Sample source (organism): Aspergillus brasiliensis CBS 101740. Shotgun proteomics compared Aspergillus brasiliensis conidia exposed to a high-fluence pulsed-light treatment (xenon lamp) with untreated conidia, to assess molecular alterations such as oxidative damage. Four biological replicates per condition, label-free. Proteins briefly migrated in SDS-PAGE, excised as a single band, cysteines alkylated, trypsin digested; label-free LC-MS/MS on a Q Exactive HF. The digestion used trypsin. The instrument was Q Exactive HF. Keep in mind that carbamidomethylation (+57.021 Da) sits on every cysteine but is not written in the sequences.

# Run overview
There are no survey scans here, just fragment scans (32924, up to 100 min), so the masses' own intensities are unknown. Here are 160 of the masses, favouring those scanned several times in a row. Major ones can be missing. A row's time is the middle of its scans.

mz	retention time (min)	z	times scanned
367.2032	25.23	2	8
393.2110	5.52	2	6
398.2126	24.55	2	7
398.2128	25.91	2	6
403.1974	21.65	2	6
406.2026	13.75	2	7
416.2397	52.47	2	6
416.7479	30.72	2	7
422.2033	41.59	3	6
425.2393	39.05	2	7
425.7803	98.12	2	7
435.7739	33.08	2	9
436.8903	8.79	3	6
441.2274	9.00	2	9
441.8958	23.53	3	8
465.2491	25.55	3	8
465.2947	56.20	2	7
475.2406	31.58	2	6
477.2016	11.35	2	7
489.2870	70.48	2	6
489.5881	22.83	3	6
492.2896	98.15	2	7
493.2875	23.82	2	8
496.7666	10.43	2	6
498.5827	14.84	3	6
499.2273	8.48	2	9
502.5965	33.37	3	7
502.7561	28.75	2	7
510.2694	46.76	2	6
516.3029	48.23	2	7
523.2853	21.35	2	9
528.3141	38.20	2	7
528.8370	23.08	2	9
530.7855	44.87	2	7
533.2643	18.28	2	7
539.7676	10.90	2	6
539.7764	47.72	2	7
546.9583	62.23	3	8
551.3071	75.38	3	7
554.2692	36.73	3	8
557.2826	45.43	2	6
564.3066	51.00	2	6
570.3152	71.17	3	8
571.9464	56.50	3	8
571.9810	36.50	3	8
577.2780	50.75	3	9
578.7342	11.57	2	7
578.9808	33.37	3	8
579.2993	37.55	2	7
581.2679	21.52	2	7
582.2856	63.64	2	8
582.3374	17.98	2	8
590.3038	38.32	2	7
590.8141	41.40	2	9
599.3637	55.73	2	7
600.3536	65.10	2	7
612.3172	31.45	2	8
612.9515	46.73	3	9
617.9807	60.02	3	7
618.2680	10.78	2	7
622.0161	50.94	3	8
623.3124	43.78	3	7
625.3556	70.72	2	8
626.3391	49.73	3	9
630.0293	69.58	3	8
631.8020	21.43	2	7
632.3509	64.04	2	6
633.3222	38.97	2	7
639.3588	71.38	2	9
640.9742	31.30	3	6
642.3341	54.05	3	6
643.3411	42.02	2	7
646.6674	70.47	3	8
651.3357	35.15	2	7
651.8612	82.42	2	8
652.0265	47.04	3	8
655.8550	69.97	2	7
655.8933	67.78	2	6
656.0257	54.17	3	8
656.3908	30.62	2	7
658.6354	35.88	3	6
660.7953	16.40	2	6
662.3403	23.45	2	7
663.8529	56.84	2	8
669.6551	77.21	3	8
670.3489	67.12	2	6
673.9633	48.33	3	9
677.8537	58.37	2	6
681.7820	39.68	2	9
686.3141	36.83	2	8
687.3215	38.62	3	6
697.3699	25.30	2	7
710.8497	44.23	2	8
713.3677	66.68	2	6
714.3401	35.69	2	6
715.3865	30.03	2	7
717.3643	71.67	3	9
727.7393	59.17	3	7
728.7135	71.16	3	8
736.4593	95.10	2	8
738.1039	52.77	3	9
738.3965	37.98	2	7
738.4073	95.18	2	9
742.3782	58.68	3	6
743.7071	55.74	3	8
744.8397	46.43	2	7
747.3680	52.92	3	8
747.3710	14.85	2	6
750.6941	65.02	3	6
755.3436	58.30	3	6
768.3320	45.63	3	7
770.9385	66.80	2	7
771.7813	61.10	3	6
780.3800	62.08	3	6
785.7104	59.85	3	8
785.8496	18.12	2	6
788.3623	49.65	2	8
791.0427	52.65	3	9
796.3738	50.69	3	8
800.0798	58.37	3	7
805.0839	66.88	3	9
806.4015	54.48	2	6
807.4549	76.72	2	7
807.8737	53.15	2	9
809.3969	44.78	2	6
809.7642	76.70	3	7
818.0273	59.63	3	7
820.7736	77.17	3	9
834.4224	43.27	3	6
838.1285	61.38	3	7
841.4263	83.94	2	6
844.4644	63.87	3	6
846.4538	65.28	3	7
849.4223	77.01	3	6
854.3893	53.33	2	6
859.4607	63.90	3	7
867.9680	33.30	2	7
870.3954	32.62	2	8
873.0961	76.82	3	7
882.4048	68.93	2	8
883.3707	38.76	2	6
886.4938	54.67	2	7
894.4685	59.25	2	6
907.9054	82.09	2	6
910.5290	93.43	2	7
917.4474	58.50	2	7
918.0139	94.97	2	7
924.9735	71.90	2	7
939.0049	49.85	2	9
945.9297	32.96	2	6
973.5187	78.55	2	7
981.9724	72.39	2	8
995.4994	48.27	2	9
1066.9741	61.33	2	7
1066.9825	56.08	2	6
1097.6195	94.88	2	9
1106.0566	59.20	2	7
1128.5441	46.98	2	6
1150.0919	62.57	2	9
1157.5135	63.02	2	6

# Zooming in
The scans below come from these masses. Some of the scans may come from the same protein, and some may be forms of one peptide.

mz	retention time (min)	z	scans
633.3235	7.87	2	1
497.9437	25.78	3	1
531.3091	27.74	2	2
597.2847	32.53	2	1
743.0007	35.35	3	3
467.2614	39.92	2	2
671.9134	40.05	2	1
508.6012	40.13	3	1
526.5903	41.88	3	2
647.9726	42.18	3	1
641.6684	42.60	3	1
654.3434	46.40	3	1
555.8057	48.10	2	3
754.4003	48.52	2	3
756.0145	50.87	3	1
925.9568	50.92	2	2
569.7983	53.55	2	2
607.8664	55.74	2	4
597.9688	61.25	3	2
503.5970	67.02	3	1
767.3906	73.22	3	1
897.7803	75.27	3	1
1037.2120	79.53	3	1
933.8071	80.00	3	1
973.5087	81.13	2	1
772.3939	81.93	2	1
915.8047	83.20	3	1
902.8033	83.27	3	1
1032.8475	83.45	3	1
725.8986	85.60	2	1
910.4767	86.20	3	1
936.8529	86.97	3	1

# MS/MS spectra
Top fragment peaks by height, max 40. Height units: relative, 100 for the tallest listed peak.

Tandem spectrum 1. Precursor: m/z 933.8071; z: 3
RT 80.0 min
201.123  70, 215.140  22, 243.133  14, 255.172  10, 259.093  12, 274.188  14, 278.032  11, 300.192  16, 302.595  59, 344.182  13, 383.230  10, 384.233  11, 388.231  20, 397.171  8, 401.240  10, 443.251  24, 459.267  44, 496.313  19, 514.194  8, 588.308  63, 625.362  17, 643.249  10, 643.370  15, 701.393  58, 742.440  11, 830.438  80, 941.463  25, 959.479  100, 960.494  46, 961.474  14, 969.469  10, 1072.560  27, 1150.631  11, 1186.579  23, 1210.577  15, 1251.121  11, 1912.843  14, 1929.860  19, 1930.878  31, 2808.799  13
Identified fragments: b2 at 201.123; int(TL) at 215.140; int(LE) at 243.133; int(EE) at 259.093; y2 at 274.188; b3 at 300.192; int(TLE) at 344.182; b4-H2O at 383.230; y3 at 388.231; b4 at 401.240; int(VTLE) at 443.251; y4 at 459.267; b5-H2O at 496.313; int(PWDD) at 514.194; y5 at 588.308; b6-H2O at 625.362; b6 at 643.370; y6 at 701.393; b7 at 742.440; y7 at 830.438; y8-H2O at 941.463; y8 at 959.479; y9 at 1072.560; y16-NH3 at 1912.843; y16 at 1929.860; y16 M+1 at 1930.878
Proposed peptide: SLVTLEVKPWDDETNLEELEANVR - confident

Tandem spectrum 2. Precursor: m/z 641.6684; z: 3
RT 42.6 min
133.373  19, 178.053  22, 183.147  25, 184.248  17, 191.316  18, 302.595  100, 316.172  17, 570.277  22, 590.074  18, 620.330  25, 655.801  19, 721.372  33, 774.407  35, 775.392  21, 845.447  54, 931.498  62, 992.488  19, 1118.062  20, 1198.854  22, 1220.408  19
Identified fragments: y5 at 620.330; y6 at 721.372; b6 at 774.407; b7 at 845.447; y8 at 931.498; b8 at 992.488
Proposed peptide: RLDFLEAM(+15.99)PLTSEKEK - fairly confident

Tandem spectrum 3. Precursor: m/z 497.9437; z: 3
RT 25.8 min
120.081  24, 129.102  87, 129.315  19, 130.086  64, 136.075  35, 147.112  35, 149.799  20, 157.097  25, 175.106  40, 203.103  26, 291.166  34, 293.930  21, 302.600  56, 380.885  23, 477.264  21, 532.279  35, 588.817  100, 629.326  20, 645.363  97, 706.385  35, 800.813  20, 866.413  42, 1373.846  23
Identified fragments: y1-H2O at 129.102; y1-NH3 at 130.086; Imm-Y at 136.075; y1 at 147.112; a2 at 175.106; b2 at 203.103; y3 at 291.166; y9^2 at 532.279; y10^2 at 588.817; y11^2 at 645.363
Proposed peptide: TTIIVREPYQSGK - fairly confident

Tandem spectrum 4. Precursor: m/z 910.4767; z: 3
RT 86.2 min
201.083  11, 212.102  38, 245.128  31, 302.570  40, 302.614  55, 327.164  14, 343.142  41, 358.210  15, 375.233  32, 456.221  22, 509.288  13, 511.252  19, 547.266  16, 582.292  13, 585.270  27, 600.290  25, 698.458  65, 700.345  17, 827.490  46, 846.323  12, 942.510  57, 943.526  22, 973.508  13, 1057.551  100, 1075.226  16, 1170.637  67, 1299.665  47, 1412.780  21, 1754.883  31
Identified fragments: int(PN) at 212.102; int(PF) at 245.128; int(PNM) at 343.142; y3-NH3 at 358.210; y3 at 375.233; int(IPNM) at 456.221; b6 at 547.266; int(PNMLE) at 585.270; b7-H2O at 600.290; y6 at 698.458; int(PFIPNM) at 700.345; y7 at 827.490; y8 at 942.510; y9 at 1057.551; y10 at 1170.637; y11 at 1299.665; y12 at 1412.780; y15 at 1754.883
Proposed peptide: TTASSVAPFIPNMLEIDDEPLITVR - fairly confident

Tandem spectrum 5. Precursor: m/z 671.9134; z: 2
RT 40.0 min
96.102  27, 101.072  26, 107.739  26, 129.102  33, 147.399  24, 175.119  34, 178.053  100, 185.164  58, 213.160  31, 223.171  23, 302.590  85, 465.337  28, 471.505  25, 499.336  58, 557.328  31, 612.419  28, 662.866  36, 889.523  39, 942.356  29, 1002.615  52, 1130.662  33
Identified fragments: Imm-Q at 101.072; y1-H2O at 129.102; a2 at 185.164; b2 at 213.160; y4 at 499.336; y9-NH3^2 at 557.328; y5 at 612.419; y7 at 889.523; y8 at 1002.615; y9 at 1130.662
Proposed peptide: IVQLNYIPVRK - confident

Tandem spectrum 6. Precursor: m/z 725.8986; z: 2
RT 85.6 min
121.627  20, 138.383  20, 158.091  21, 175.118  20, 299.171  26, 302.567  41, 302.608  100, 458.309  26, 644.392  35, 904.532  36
Identified fragments: a2 at 158.091; y1 at 175.118; b3 at 299.171; y4 at 458.309; y5 at 644.392; y7 at 904.532
Proposed peptide: NALTM(+15.99)LFWIGLR - fairly confident

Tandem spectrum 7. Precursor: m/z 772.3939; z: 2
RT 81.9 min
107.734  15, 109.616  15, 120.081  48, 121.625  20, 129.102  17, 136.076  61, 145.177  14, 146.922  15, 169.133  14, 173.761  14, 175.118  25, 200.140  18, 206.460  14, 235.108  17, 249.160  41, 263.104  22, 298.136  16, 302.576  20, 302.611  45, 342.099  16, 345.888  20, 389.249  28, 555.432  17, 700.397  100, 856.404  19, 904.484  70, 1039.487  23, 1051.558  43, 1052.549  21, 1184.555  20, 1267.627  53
Identified fragments: Imm-F at 120.081; Imm-Y at 136.076; y1 at 175.118; a2 at 249.160; y3 at 389.249; y6 at 700.397; y8 at 904.484; y9 at 1051.558; y11 at 1267.627
Proposed peptide: LYDTFGFPVDLTR - confident

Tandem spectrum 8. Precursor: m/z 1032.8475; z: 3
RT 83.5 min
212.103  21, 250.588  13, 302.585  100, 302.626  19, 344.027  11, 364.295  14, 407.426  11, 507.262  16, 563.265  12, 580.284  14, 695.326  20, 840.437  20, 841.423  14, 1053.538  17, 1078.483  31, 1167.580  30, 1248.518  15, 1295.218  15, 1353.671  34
Identified fragments: int(PN) at 212.103; b5 at 507.262; y4-NH3 at 563.265; y4 at 580.284; y6 at 840.437; y8 at 1053.538; b10 at 1078.483; y9 at 1167.580; y10 at 1353.671
Proposed peptide: NAAHLVNQDDPNVLEIWNNVFIQYNR - fairly confident

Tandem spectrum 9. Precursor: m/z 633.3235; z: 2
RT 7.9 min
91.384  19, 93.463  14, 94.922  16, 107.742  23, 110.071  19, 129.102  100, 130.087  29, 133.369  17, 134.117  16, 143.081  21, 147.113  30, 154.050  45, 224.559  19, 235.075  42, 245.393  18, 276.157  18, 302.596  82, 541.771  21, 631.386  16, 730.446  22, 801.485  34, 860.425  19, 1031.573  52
Identified fragments: y1-H2O at 129.102; y1-NH3 at 130.087; y1 at 147.113; b2 at 235.075; y2 at 276.157; y6 at 730.446; y7 at 801.485; y9 at 1031.573
Proposed peptide: SM(+15.99)TEAVNKIEK - confident

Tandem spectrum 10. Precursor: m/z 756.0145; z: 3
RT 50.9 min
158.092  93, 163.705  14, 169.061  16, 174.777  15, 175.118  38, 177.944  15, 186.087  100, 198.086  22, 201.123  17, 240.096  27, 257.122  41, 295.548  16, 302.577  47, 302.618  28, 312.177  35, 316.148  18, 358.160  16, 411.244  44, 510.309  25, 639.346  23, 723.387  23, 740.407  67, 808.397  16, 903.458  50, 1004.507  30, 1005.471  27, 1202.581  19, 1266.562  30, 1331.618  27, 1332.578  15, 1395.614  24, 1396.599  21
Identified fragments: a2 at 158.092; b2-NH3 at 169.061; y1 at 175.118; b2 at 186.087; int(TV) at 201.123; b3-NH3 at 240.096; b3 at 257.122; y2 at 312.177; int(TVD) at 316.148; int(DLE) at 358.160; y3 at 411.244; y4 at 510.309; y5 at 639.346; y6-NH3 at 723.387; y6 at 740.407; y7 at 903.458; y8 at 1004.507; y17^2 at 1005.471; y10-CH4SO at 1202.581; y10 at 1266.562; y11-CH4SO at 1331.618; y11 at 1395.614
Proposed peptide: NAAGETVDLEDM(+15.99)TYTEVVHR - confident

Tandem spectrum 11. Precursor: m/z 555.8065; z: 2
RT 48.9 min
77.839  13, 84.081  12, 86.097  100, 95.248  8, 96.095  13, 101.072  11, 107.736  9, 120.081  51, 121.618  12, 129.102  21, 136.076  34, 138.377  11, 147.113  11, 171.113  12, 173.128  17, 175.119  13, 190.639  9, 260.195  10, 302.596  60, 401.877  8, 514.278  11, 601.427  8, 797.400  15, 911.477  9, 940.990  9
Identified fragments: -
Proposed peptide: no peptide assigned

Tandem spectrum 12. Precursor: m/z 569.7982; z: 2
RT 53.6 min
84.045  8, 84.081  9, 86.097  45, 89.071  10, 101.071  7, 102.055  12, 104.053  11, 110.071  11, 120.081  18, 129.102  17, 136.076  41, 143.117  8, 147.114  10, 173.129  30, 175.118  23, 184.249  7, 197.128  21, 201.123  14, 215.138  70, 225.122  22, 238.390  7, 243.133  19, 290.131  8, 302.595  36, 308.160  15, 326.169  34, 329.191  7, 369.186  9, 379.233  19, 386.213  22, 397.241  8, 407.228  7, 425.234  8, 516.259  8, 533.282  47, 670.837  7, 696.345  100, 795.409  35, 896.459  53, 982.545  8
Identified fragments: Imm-E-H2O at 84.045; Imm-L/I at 86.097; a1 at 102.055; Imm-F at 120.081; Imm-Y at 136.076; int(TV-CO) at 173.129; y1 at 175.118; int(TV) at 201.123; a2 at 215.138; b2-H2O at 225.122; b2 at 243.133; b3-H2O at 326.169; y3 at 329.191; y4-NH3 at 369.186; y4 at 386.213; b4-H2O at 425.234; y5-NH3 at 516.259; y5 at 533.282; y6 at 696.345; y7 at 795.409; y8 at 896.459
Proposed peptide: ELTVYFGGPR - confident

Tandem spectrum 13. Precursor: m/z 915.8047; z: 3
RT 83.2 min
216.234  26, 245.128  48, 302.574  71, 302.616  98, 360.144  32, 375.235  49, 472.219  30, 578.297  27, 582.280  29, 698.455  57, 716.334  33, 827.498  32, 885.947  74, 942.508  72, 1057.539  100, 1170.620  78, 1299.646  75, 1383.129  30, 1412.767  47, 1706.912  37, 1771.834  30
Against scan 4, this peptide measures about 15.98 Da heavier. Shared peaks include scan 4's y3, y6, y7, y8, y9, y10 and y12.
Identified fragments: int(PF) at 245.128; y3 at 375.235; int(IPNM(+15.99)) at 472.219; y6 at 698.455; y7 at 827.498; y15^2 at 885.947; y8 at 942.508; y9 at 1057.539; y10 at 1170.620; y12 at 1412.767
Proposed peptide: TTASSVAPFIPNM(+15.99)LEIDDEPLITVR - fairly confident

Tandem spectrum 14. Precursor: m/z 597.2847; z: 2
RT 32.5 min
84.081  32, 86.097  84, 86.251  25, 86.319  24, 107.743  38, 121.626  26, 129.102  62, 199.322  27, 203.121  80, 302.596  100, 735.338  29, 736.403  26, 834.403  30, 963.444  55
Identified fragments: Imm-L/I at 86.097; a2 at 203.121; y6 at 735.338; y7 at 834.403; y8 at 963.444
Proposed peptide: MVEVCGTIER - fairly confident

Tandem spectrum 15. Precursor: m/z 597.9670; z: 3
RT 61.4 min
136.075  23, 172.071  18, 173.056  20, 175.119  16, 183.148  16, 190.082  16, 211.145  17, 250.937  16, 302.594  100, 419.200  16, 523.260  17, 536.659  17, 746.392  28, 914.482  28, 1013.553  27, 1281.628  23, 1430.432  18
Identified fragments: Imm-Y at 136.075; b2 at 173.056; y1 at 175.119; y12^2 at 746.392; y7 at 914.482; y8 at 1013.553; y10 at 1281.628
Proposed peptide: DGQPIMHVTSQFLYR - fairly confident

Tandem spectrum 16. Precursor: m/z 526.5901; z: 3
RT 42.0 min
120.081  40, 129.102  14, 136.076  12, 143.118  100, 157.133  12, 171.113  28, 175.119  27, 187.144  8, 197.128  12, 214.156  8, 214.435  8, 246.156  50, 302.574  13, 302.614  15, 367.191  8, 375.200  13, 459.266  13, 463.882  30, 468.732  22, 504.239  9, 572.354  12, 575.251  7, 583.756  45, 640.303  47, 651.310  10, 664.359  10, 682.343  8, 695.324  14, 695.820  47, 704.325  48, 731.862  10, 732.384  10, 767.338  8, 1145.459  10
Identified fragments: Imm-F at 120.081; a2 at 143.118; b2 at 171.113; y1 at 175.119; y2 at 246.156; y3 at 375.200; y7^2 at 468.732; y4 at 504.239; y9-NH3^2 at 575.251; y9^2 at 583.756; y10^2 at 640.303; y5 at 651.310; y11-H2O^2 at 695.324; y11-NH3^2 at 695.820; y11^2 at 704.325
Proposed peptide: GLQIDDREFEEAR - confident

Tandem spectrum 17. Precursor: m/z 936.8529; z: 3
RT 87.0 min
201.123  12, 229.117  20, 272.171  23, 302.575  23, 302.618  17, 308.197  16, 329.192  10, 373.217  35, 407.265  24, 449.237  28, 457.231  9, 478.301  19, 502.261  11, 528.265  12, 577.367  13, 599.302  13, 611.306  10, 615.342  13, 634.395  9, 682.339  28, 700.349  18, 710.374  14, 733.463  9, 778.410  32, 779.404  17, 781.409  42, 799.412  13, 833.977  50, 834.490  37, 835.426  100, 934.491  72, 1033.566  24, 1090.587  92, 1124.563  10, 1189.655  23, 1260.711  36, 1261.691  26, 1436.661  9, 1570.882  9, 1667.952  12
Identified fragments: a2 at 201.123; b2 at 229.117; y2 at 272.171; int(PPL) at 308.197; y3 at 373.217; int(PPLV) at 407.265; b4 at 457.231; int(PPLVA) at 478.301; y4 at 502.261; b5 at 528.265; int(PPLVAV) at 577.367; b6 at 599.302; y5 at 615.342; b7-H2O at 682.339; b7 at 700.349; y6 at 778.410; b8-H2O at 781.409; b8 at 799.412; y16^2 at 833.977; y7 at 835.426; y8 at 934.491; y9 at 1033.566; y10 at 1090.587; y11 at 1189.655
Proposed peptide: EVVEAATVIETPPLVAVGVVGYIETPR - confident

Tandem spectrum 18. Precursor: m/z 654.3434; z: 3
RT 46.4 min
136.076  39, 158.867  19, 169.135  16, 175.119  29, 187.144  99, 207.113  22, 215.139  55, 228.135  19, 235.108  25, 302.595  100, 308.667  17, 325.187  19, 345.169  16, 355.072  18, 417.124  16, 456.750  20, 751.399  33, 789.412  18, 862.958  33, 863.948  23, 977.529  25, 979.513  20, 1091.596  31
Identified fragments: -
Proposed peptide: not identified

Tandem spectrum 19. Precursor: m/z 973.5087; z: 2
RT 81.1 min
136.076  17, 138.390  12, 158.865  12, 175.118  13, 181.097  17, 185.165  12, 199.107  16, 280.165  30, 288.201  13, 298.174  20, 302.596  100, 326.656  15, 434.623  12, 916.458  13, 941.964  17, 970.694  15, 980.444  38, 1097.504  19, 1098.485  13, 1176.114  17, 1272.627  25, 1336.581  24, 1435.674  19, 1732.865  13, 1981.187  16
Identified fragments: y1 at 175.118; a2 at 185.165; int(VPT-H2O) at 280.165; y2 at 288.201; int(VPT) at 298.174; y16^2 at 916.458; y8 at 980.444; y12 at 1435.674; y15 at 1732.865
Proposed peptide: IVPTVVDQLGDM(+15.99)FPELR as its M+1 isotope - fairly confident

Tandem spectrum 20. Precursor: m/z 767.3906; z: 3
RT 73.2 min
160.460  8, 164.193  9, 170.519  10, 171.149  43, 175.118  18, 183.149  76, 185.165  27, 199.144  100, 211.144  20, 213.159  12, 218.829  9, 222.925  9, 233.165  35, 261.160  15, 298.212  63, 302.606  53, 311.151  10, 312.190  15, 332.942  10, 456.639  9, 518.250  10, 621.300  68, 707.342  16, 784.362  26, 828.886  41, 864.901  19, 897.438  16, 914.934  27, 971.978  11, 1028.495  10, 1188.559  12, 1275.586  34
Identified fragments: y1 at 175.118; a2 at 233.165; b2 at 261.160; y5^2 at 311.151; int(PIT) at 312.190; y5 at 621.300; y6 at 784.362; y13^2 at 828.886; y7 at 897.438; y15^2 at 914.934; y9 at 1188.559; y10 at 1275.586
Proposed peptide: FLPITAPFHSQYLYPAYDR as its M+1 isotope - confident

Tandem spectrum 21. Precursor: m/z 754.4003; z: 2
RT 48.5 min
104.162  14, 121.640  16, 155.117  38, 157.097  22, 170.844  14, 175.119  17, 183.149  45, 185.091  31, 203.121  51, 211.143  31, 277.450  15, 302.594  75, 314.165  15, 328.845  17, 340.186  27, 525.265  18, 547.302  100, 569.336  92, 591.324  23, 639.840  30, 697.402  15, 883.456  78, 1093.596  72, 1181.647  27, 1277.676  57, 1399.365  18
Identified fragments: int(PS-CO) at 157.097; y1 at 175.119; int(PI-CO) at 183.149; int(PS) at 185.091; a2 at 203.121; int(PI) at 211.143; int(PIE) at 340.186; int(PIEGQ) at 525.265; y10^2 at 547.302; y5 at 569.336; y6 at 697.402; y8 at 883.456; y10 at 1093.596; y12 at 1277.676
Proposed peptide: VMPSPIEGQPPSLR - fairly confident

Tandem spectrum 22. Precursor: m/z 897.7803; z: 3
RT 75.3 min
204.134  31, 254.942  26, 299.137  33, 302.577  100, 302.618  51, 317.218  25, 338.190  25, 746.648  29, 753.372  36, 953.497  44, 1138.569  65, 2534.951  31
Identified fragments: y2 at 204.134; b4-H2O at 299.137; y3 at 317.218; y7 at 753.372; y9 at 953.497; y22^2 at 1138.569
Proposed peptide: GATSVGNGVNPDRVDEAVSLASDYLGK - tentative

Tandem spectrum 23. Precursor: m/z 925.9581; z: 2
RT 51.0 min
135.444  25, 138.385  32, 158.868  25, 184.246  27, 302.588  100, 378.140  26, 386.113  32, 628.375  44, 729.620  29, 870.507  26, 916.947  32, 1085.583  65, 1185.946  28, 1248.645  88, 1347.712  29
Identified fragments: b3-NH3 at 386.113; y6 at 628.375; precursor-H2O^2 at 916.947; y10 at 1085.583; y11 at 1248.645; y12 at 1347.712
Proposed peptide: QNCTVYSQELPLATAR - fairly confident

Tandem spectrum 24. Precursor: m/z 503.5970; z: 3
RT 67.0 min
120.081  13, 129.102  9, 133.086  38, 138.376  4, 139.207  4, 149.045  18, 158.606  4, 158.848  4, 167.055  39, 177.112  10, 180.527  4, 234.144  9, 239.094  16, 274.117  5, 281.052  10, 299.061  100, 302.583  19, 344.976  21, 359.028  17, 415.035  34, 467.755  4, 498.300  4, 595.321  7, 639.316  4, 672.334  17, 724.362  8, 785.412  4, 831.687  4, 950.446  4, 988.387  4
Identified fragments: Imm-F at 120.081; y1-H2O at 129.102; y2 at 234.144; b5 at 595.321; y6 at 672.334; b6 at 724.362; y7 at 785.412
Proposed peptide: KYFGVEIGSFFSK - fairly confident

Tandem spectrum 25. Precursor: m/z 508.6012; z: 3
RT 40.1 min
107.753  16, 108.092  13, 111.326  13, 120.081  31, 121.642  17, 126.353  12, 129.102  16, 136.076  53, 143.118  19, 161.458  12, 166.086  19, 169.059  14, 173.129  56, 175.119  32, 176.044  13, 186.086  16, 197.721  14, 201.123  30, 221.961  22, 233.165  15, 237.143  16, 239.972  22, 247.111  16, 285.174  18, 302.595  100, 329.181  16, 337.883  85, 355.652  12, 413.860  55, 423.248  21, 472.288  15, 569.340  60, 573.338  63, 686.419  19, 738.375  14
Identified fragments: y1 at 175.119; b2 at 247.111; y5^2 at 285.174; y4 at 472.288; y5 at 569.340
Proposed peptide: VM(+15.99)PSPIEGQPPSLR - fairly confident

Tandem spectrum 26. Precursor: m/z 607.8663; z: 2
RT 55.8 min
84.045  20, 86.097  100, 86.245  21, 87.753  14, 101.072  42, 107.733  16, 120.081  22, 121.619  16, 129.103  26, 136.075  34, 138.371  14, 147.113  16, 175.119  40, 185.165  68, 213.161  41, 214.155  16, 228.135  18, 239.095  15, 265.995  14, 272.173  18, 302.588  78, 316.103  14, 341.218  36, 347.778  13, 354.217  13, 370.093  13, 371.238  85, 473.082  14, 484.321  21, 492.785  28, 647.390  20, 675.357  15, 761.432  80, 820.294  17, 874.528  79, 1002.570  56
Relative to scan 5, this peptide measures about 128.09 Da lighter. Recurring here: scan 5's b2. Moved by the same mass: scan 5's y4 to 371.238 (y3 here), y5 to 484.321 (y4 here), y7 to 761.432 (y6 here), y8 to 874.528 (y7 here), y9 to 1002.570 (y8 here).
Identified fragments: Imm-Q-NH3 at 84.045; Imm-L/I at 86.097; Imm-Q at 101.072; Imm-Y at 136.075; y1 at 175.119; a2 at 185.165; b2 at 213.161; int(VQ) at 228.135; b3 at 341.218; y3-NH3 at 354.217; y3 at 371.238; y4 at 484.321; y5 at 647.390; y6 at 761.432; y7 at 874.528; y8 at 1002.570
Proposed peptide: IVQLNYIPVR - confident

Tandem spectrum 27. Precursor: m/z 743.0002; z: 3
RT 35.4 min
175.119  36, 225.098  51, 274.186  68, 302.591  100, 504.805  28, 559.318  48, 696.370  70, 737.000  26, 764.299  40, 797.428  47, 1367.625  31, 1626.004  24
Identified fragments: y1 at 175.119; b2 at 225.098; y2 at 274.186; y5 at 559.318; y6 at 696.370; precursor-H2O^3 at 737.000; b7 at 764.299; y7 at 797.428
Proposed peptide: HSM(+15.99)TSFGPYNEYTHGVEVR - fairly confident

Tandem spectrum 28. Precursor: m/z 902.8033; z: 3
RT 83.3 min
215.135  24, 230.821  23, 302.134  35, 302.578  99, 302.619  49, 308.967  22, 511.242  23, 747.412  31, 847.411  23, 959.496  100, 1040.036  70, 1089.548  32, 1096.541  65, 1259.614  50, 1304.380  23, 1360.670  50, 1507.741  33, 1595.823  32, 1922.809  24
Identified fragments: b3 at 302.134; b6-H2O at 511.242; y7 at 747.412; y9 at 959.496; y18^2 at 1040.036; y10 at 1096.541; y11 at 1259.614; y12 at 1360.670; y13 at 1507.741
Proposed peptide: TAEAGVVPLTFLFTYHPDAGYAPIR - fairly confident

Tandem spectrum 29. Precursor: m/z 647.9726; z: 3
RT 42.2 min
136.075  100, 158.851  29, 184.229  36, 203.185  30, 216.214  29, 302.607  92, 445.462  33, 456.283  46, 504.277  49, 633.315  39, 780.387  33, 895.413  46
Identified fragments: Imm-Y at 136.075; b4 at 456.283; y5 at 504.277; y6 at 633.315; y7 at 780.387; y8 at 895.413
Proposed peptide: KVEVPDTDYDFETANAK - fairly confident

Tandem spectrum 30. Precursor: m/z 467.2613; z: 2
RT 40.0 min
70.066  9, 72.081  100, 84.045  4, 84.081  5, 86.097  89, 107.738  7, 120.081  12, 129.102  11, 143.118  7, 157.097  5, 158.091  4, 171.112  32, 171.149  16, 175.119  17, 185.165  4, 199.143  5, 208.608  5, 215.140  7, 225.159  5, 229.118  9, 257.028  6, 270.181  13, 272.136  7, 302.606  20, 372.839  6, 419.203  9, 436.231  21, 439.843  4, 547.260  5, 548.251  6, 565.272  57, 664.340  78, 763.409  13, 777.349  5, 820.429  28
Identified fragments: Imm-V at 72.081; Imm-E-H2O at 84.045; Imm-L/I at 86.097; Imm-F at 120.081; int(GV-CO) at 129.102; a2 at 143.118; int(GV) at 157.097; y1-NH3 at 158.091; b2 at 171.112; int(VV-CO) at 171.149; y1 at 175.119; int(VV) at 199.143; int(VE) at 229.118; b3 at 270.181; y2-NH3 at 272.136; y3-NH3 at 419.203; y3 at 436.231; y4-H2O at 547.260; y4 at 565.272; y5 at 664.340; y6 at 763.409; y7 at 820.429
Proposed peptide: LGVVEFNR - confident

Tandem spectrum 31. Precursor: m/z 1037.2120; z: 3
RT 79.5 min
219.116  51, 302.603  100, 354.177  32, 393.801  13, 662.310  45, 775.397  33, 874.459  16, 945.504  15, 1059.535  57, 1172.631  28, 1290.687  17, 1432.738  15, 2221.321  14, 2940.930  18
Identified fragments: a2 at 219.116; int(PGAQ) at 354.177; y6 at 662.310; y7 at 775.397; y8 at 874.459; y9 at 945.504; y10 at 1059.535; y11 at 1172.631; b13-H2O at 1290.687
Proposed peptide: M(+15.99)VPGAQPLKVGDVLDTTAQINAVINQESGK - tentative

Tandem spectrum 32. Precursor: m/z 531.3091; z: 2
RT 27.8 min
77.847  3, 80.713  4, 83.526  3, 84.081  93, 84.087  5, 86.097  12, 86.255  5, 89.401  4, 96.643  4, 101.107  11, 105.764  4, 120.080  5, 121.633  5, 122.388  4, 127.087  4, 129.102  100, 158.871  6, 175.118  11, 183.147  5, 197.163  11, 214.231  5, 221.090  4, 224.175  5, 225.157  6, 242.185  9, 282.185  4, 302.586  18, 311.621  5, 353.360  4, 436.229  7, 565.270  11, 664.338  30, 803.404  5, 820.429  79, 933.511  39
Compared with scan 30, this peptide measures about 128.10 Da heavier. The peaks in common include that scan's y1, y3, y4, y5 and y7.
Identified fragments: Imm-K-NH3 at 84.081; Imm-L/I at 86.097; a1 at 101.107; Imm-F at 120.080; y1 at 175.118; b2-H2O at 224.175; b2-NH3 at 225.157; b2 at 242.185; y3 at 436.229; y4 at 565.270; y5 at 664.338; y7-NH3 at 803.404; y7 at 820.429; y8 at 933.511
Proposed peptide: KLGVVEFNR - confident

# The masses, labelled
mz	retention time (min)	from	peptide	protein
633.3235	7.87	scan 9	SM(+15.99)TEAVNKIEK	Fatty acid synthase subunit beta (A0A1L9UV02)
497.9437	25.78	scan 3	TTIIVREPYQSGK	Fatty acid synthase subunit beta (A0A1L9UV02)
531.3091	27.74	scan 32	KLGVVEFNR	Acetoacetate decarboxylase (A0A1L9U340)
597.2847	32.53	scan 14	MVEVCGTIER	Fatty acid synthase subunit beta (A0A1L9UV02)
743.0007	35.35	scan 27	HSM(+15.99)TSFGPYNEYTHGVEVR	Acetoacetate decarboxylase (A0A1L9U340)
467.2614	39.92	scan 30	LGVVEFNR	Acetoacetate decarboxylase (A0A1L9U340)
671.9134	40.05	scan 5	IVQLNYIPVRK	Acetoacetate decarboxylase (A0A1L9U340)
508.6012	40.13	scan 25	VM(+15.99)PSPIEGQPPSLR	Acetoacetate decarboxylase (A0A1L9U340)
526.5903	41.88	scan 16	GLQIDDREFEEAR	ALA1
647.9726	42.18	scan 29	KVEVPDTDYDFETANAK	FFD box profile domain-containing protein (A0A1L9UPZ4)
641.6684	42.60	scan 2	RLDFLEAM(+15.99)PLTSEKEK	ALA1
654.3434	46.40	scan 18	no label	-
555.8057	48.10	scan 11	no label	-
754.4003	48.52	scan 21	VMPSPIEGQPPSLR	Acetoacetate decarboxylase (A0A1L9U340)
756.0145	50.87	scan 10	NAAGETVDLEDM(+15.99)TYTEVVHR	Fatty acid synthase subunit beta (A0A1L9UV02)
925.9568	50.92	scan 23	QNCTVYSQELPLATAR	ALA1
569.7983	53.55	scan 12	ELTVYFGGPR	Fatty acid synthase subunit beta (A0A1L9UV02)
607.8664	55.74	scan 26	IVQLNYIPVR	Acetoacetate decarboxylase (A0A1L9U340)
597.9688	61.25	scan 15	DGQPIMHVTSQFLYR	Fatty acid synthase subunit beta (A0A1L9UV02)
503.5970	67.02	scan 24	KYFGVEIGSFFSK	ALA1
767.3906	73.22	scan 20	FLPITAPFHSQYLYPAYDR as its M+1 isotope	Fatty acid synthase subunit beta (A0A1L9UV02)
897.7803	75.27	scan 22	GATSVGNGVNPDRVDEAVSLASDYLGK (uncertain)	ALA1, if the peptide is right
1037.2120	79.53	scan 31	M(+15.99)VPGAQPLKVGDVLDTTAQINAVINQESGK (uncertain)	Fatty acid synthase subunit beta (A0A1L9UV02), if the peptide is right
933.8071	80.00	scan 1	SLVTLEVKPWDDETNLEELEANVR	Elongation factor 1-beta (A0A1L9UQJ0)
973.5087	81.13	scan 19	IVPTVVDQLGDM(+15.99)FPELR as its M+1 isotope	ALA1
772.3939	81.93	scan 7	LYDTFGFPVDLTR	ALA1
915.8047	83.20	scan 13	TTASSVAPFIPNM(+15.99)LEIDDEPLITVR	Acetoacetate decarboxylase (A0A1L9U340)
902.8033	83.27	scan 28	TAEAGVVPLTFLFTYHPDAGYAPIR	Fatty acid synthase subunit beta (A0A1L9UV02)
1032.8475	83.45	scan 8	NAAHLVNQDDPNVLEIWNNVFIQYNR	ALA1
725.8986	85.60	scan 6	NALTM(+15.99)LFWIGLR	Fatty acid synthase subunit beta (A0A1L9UV02)
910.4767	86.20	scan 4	TTASSVAPFIPNMLEIDDEPLITVR	Acetoacetate decarboxylase (A0A1L9U340)
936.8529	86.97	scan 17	EVVEAATVIETPPLVAVGVVGYIETPR	Large ribosomal subunit protein uL3 (A0A1L9UXM0)

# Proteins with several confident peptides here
- Scans 2, 7, 8, 16, 19, 23 and 24: 7 peptides of Alanine--tRNA ligase (ALA1, A0A1L9UII1). These scans cover residues 263-288, 401-430, 481-493, 500-512, 720-735 and 831-846 of its 1019 residues. Scan 22 may belong here too.
- Scans 3, 6, 9, 10, 12, 14, 15, 20 and 28: 9 peptides of Fatty acid synthase subunit beta (ASPBRDRAFT_194025, A0A1L9UV02). These scans cover residues 310-321, 432-450, 640-650, 918-937, 1214-1226, 1250-1274, 1412-1436 and 1743-1752 of its 2088 residues. Scan 31 may belong here too.
- Scans 4, 5, 13, 21, 25, 26, 27, 30 and 32: 7 peptides of Acetoacetate decarboxylase (ASPBRDRAFT_666359, A0A1L9U340). These scans cover residues 39-63, 67-85, 117-125, 148-158 and 177-190 of its 253 residues.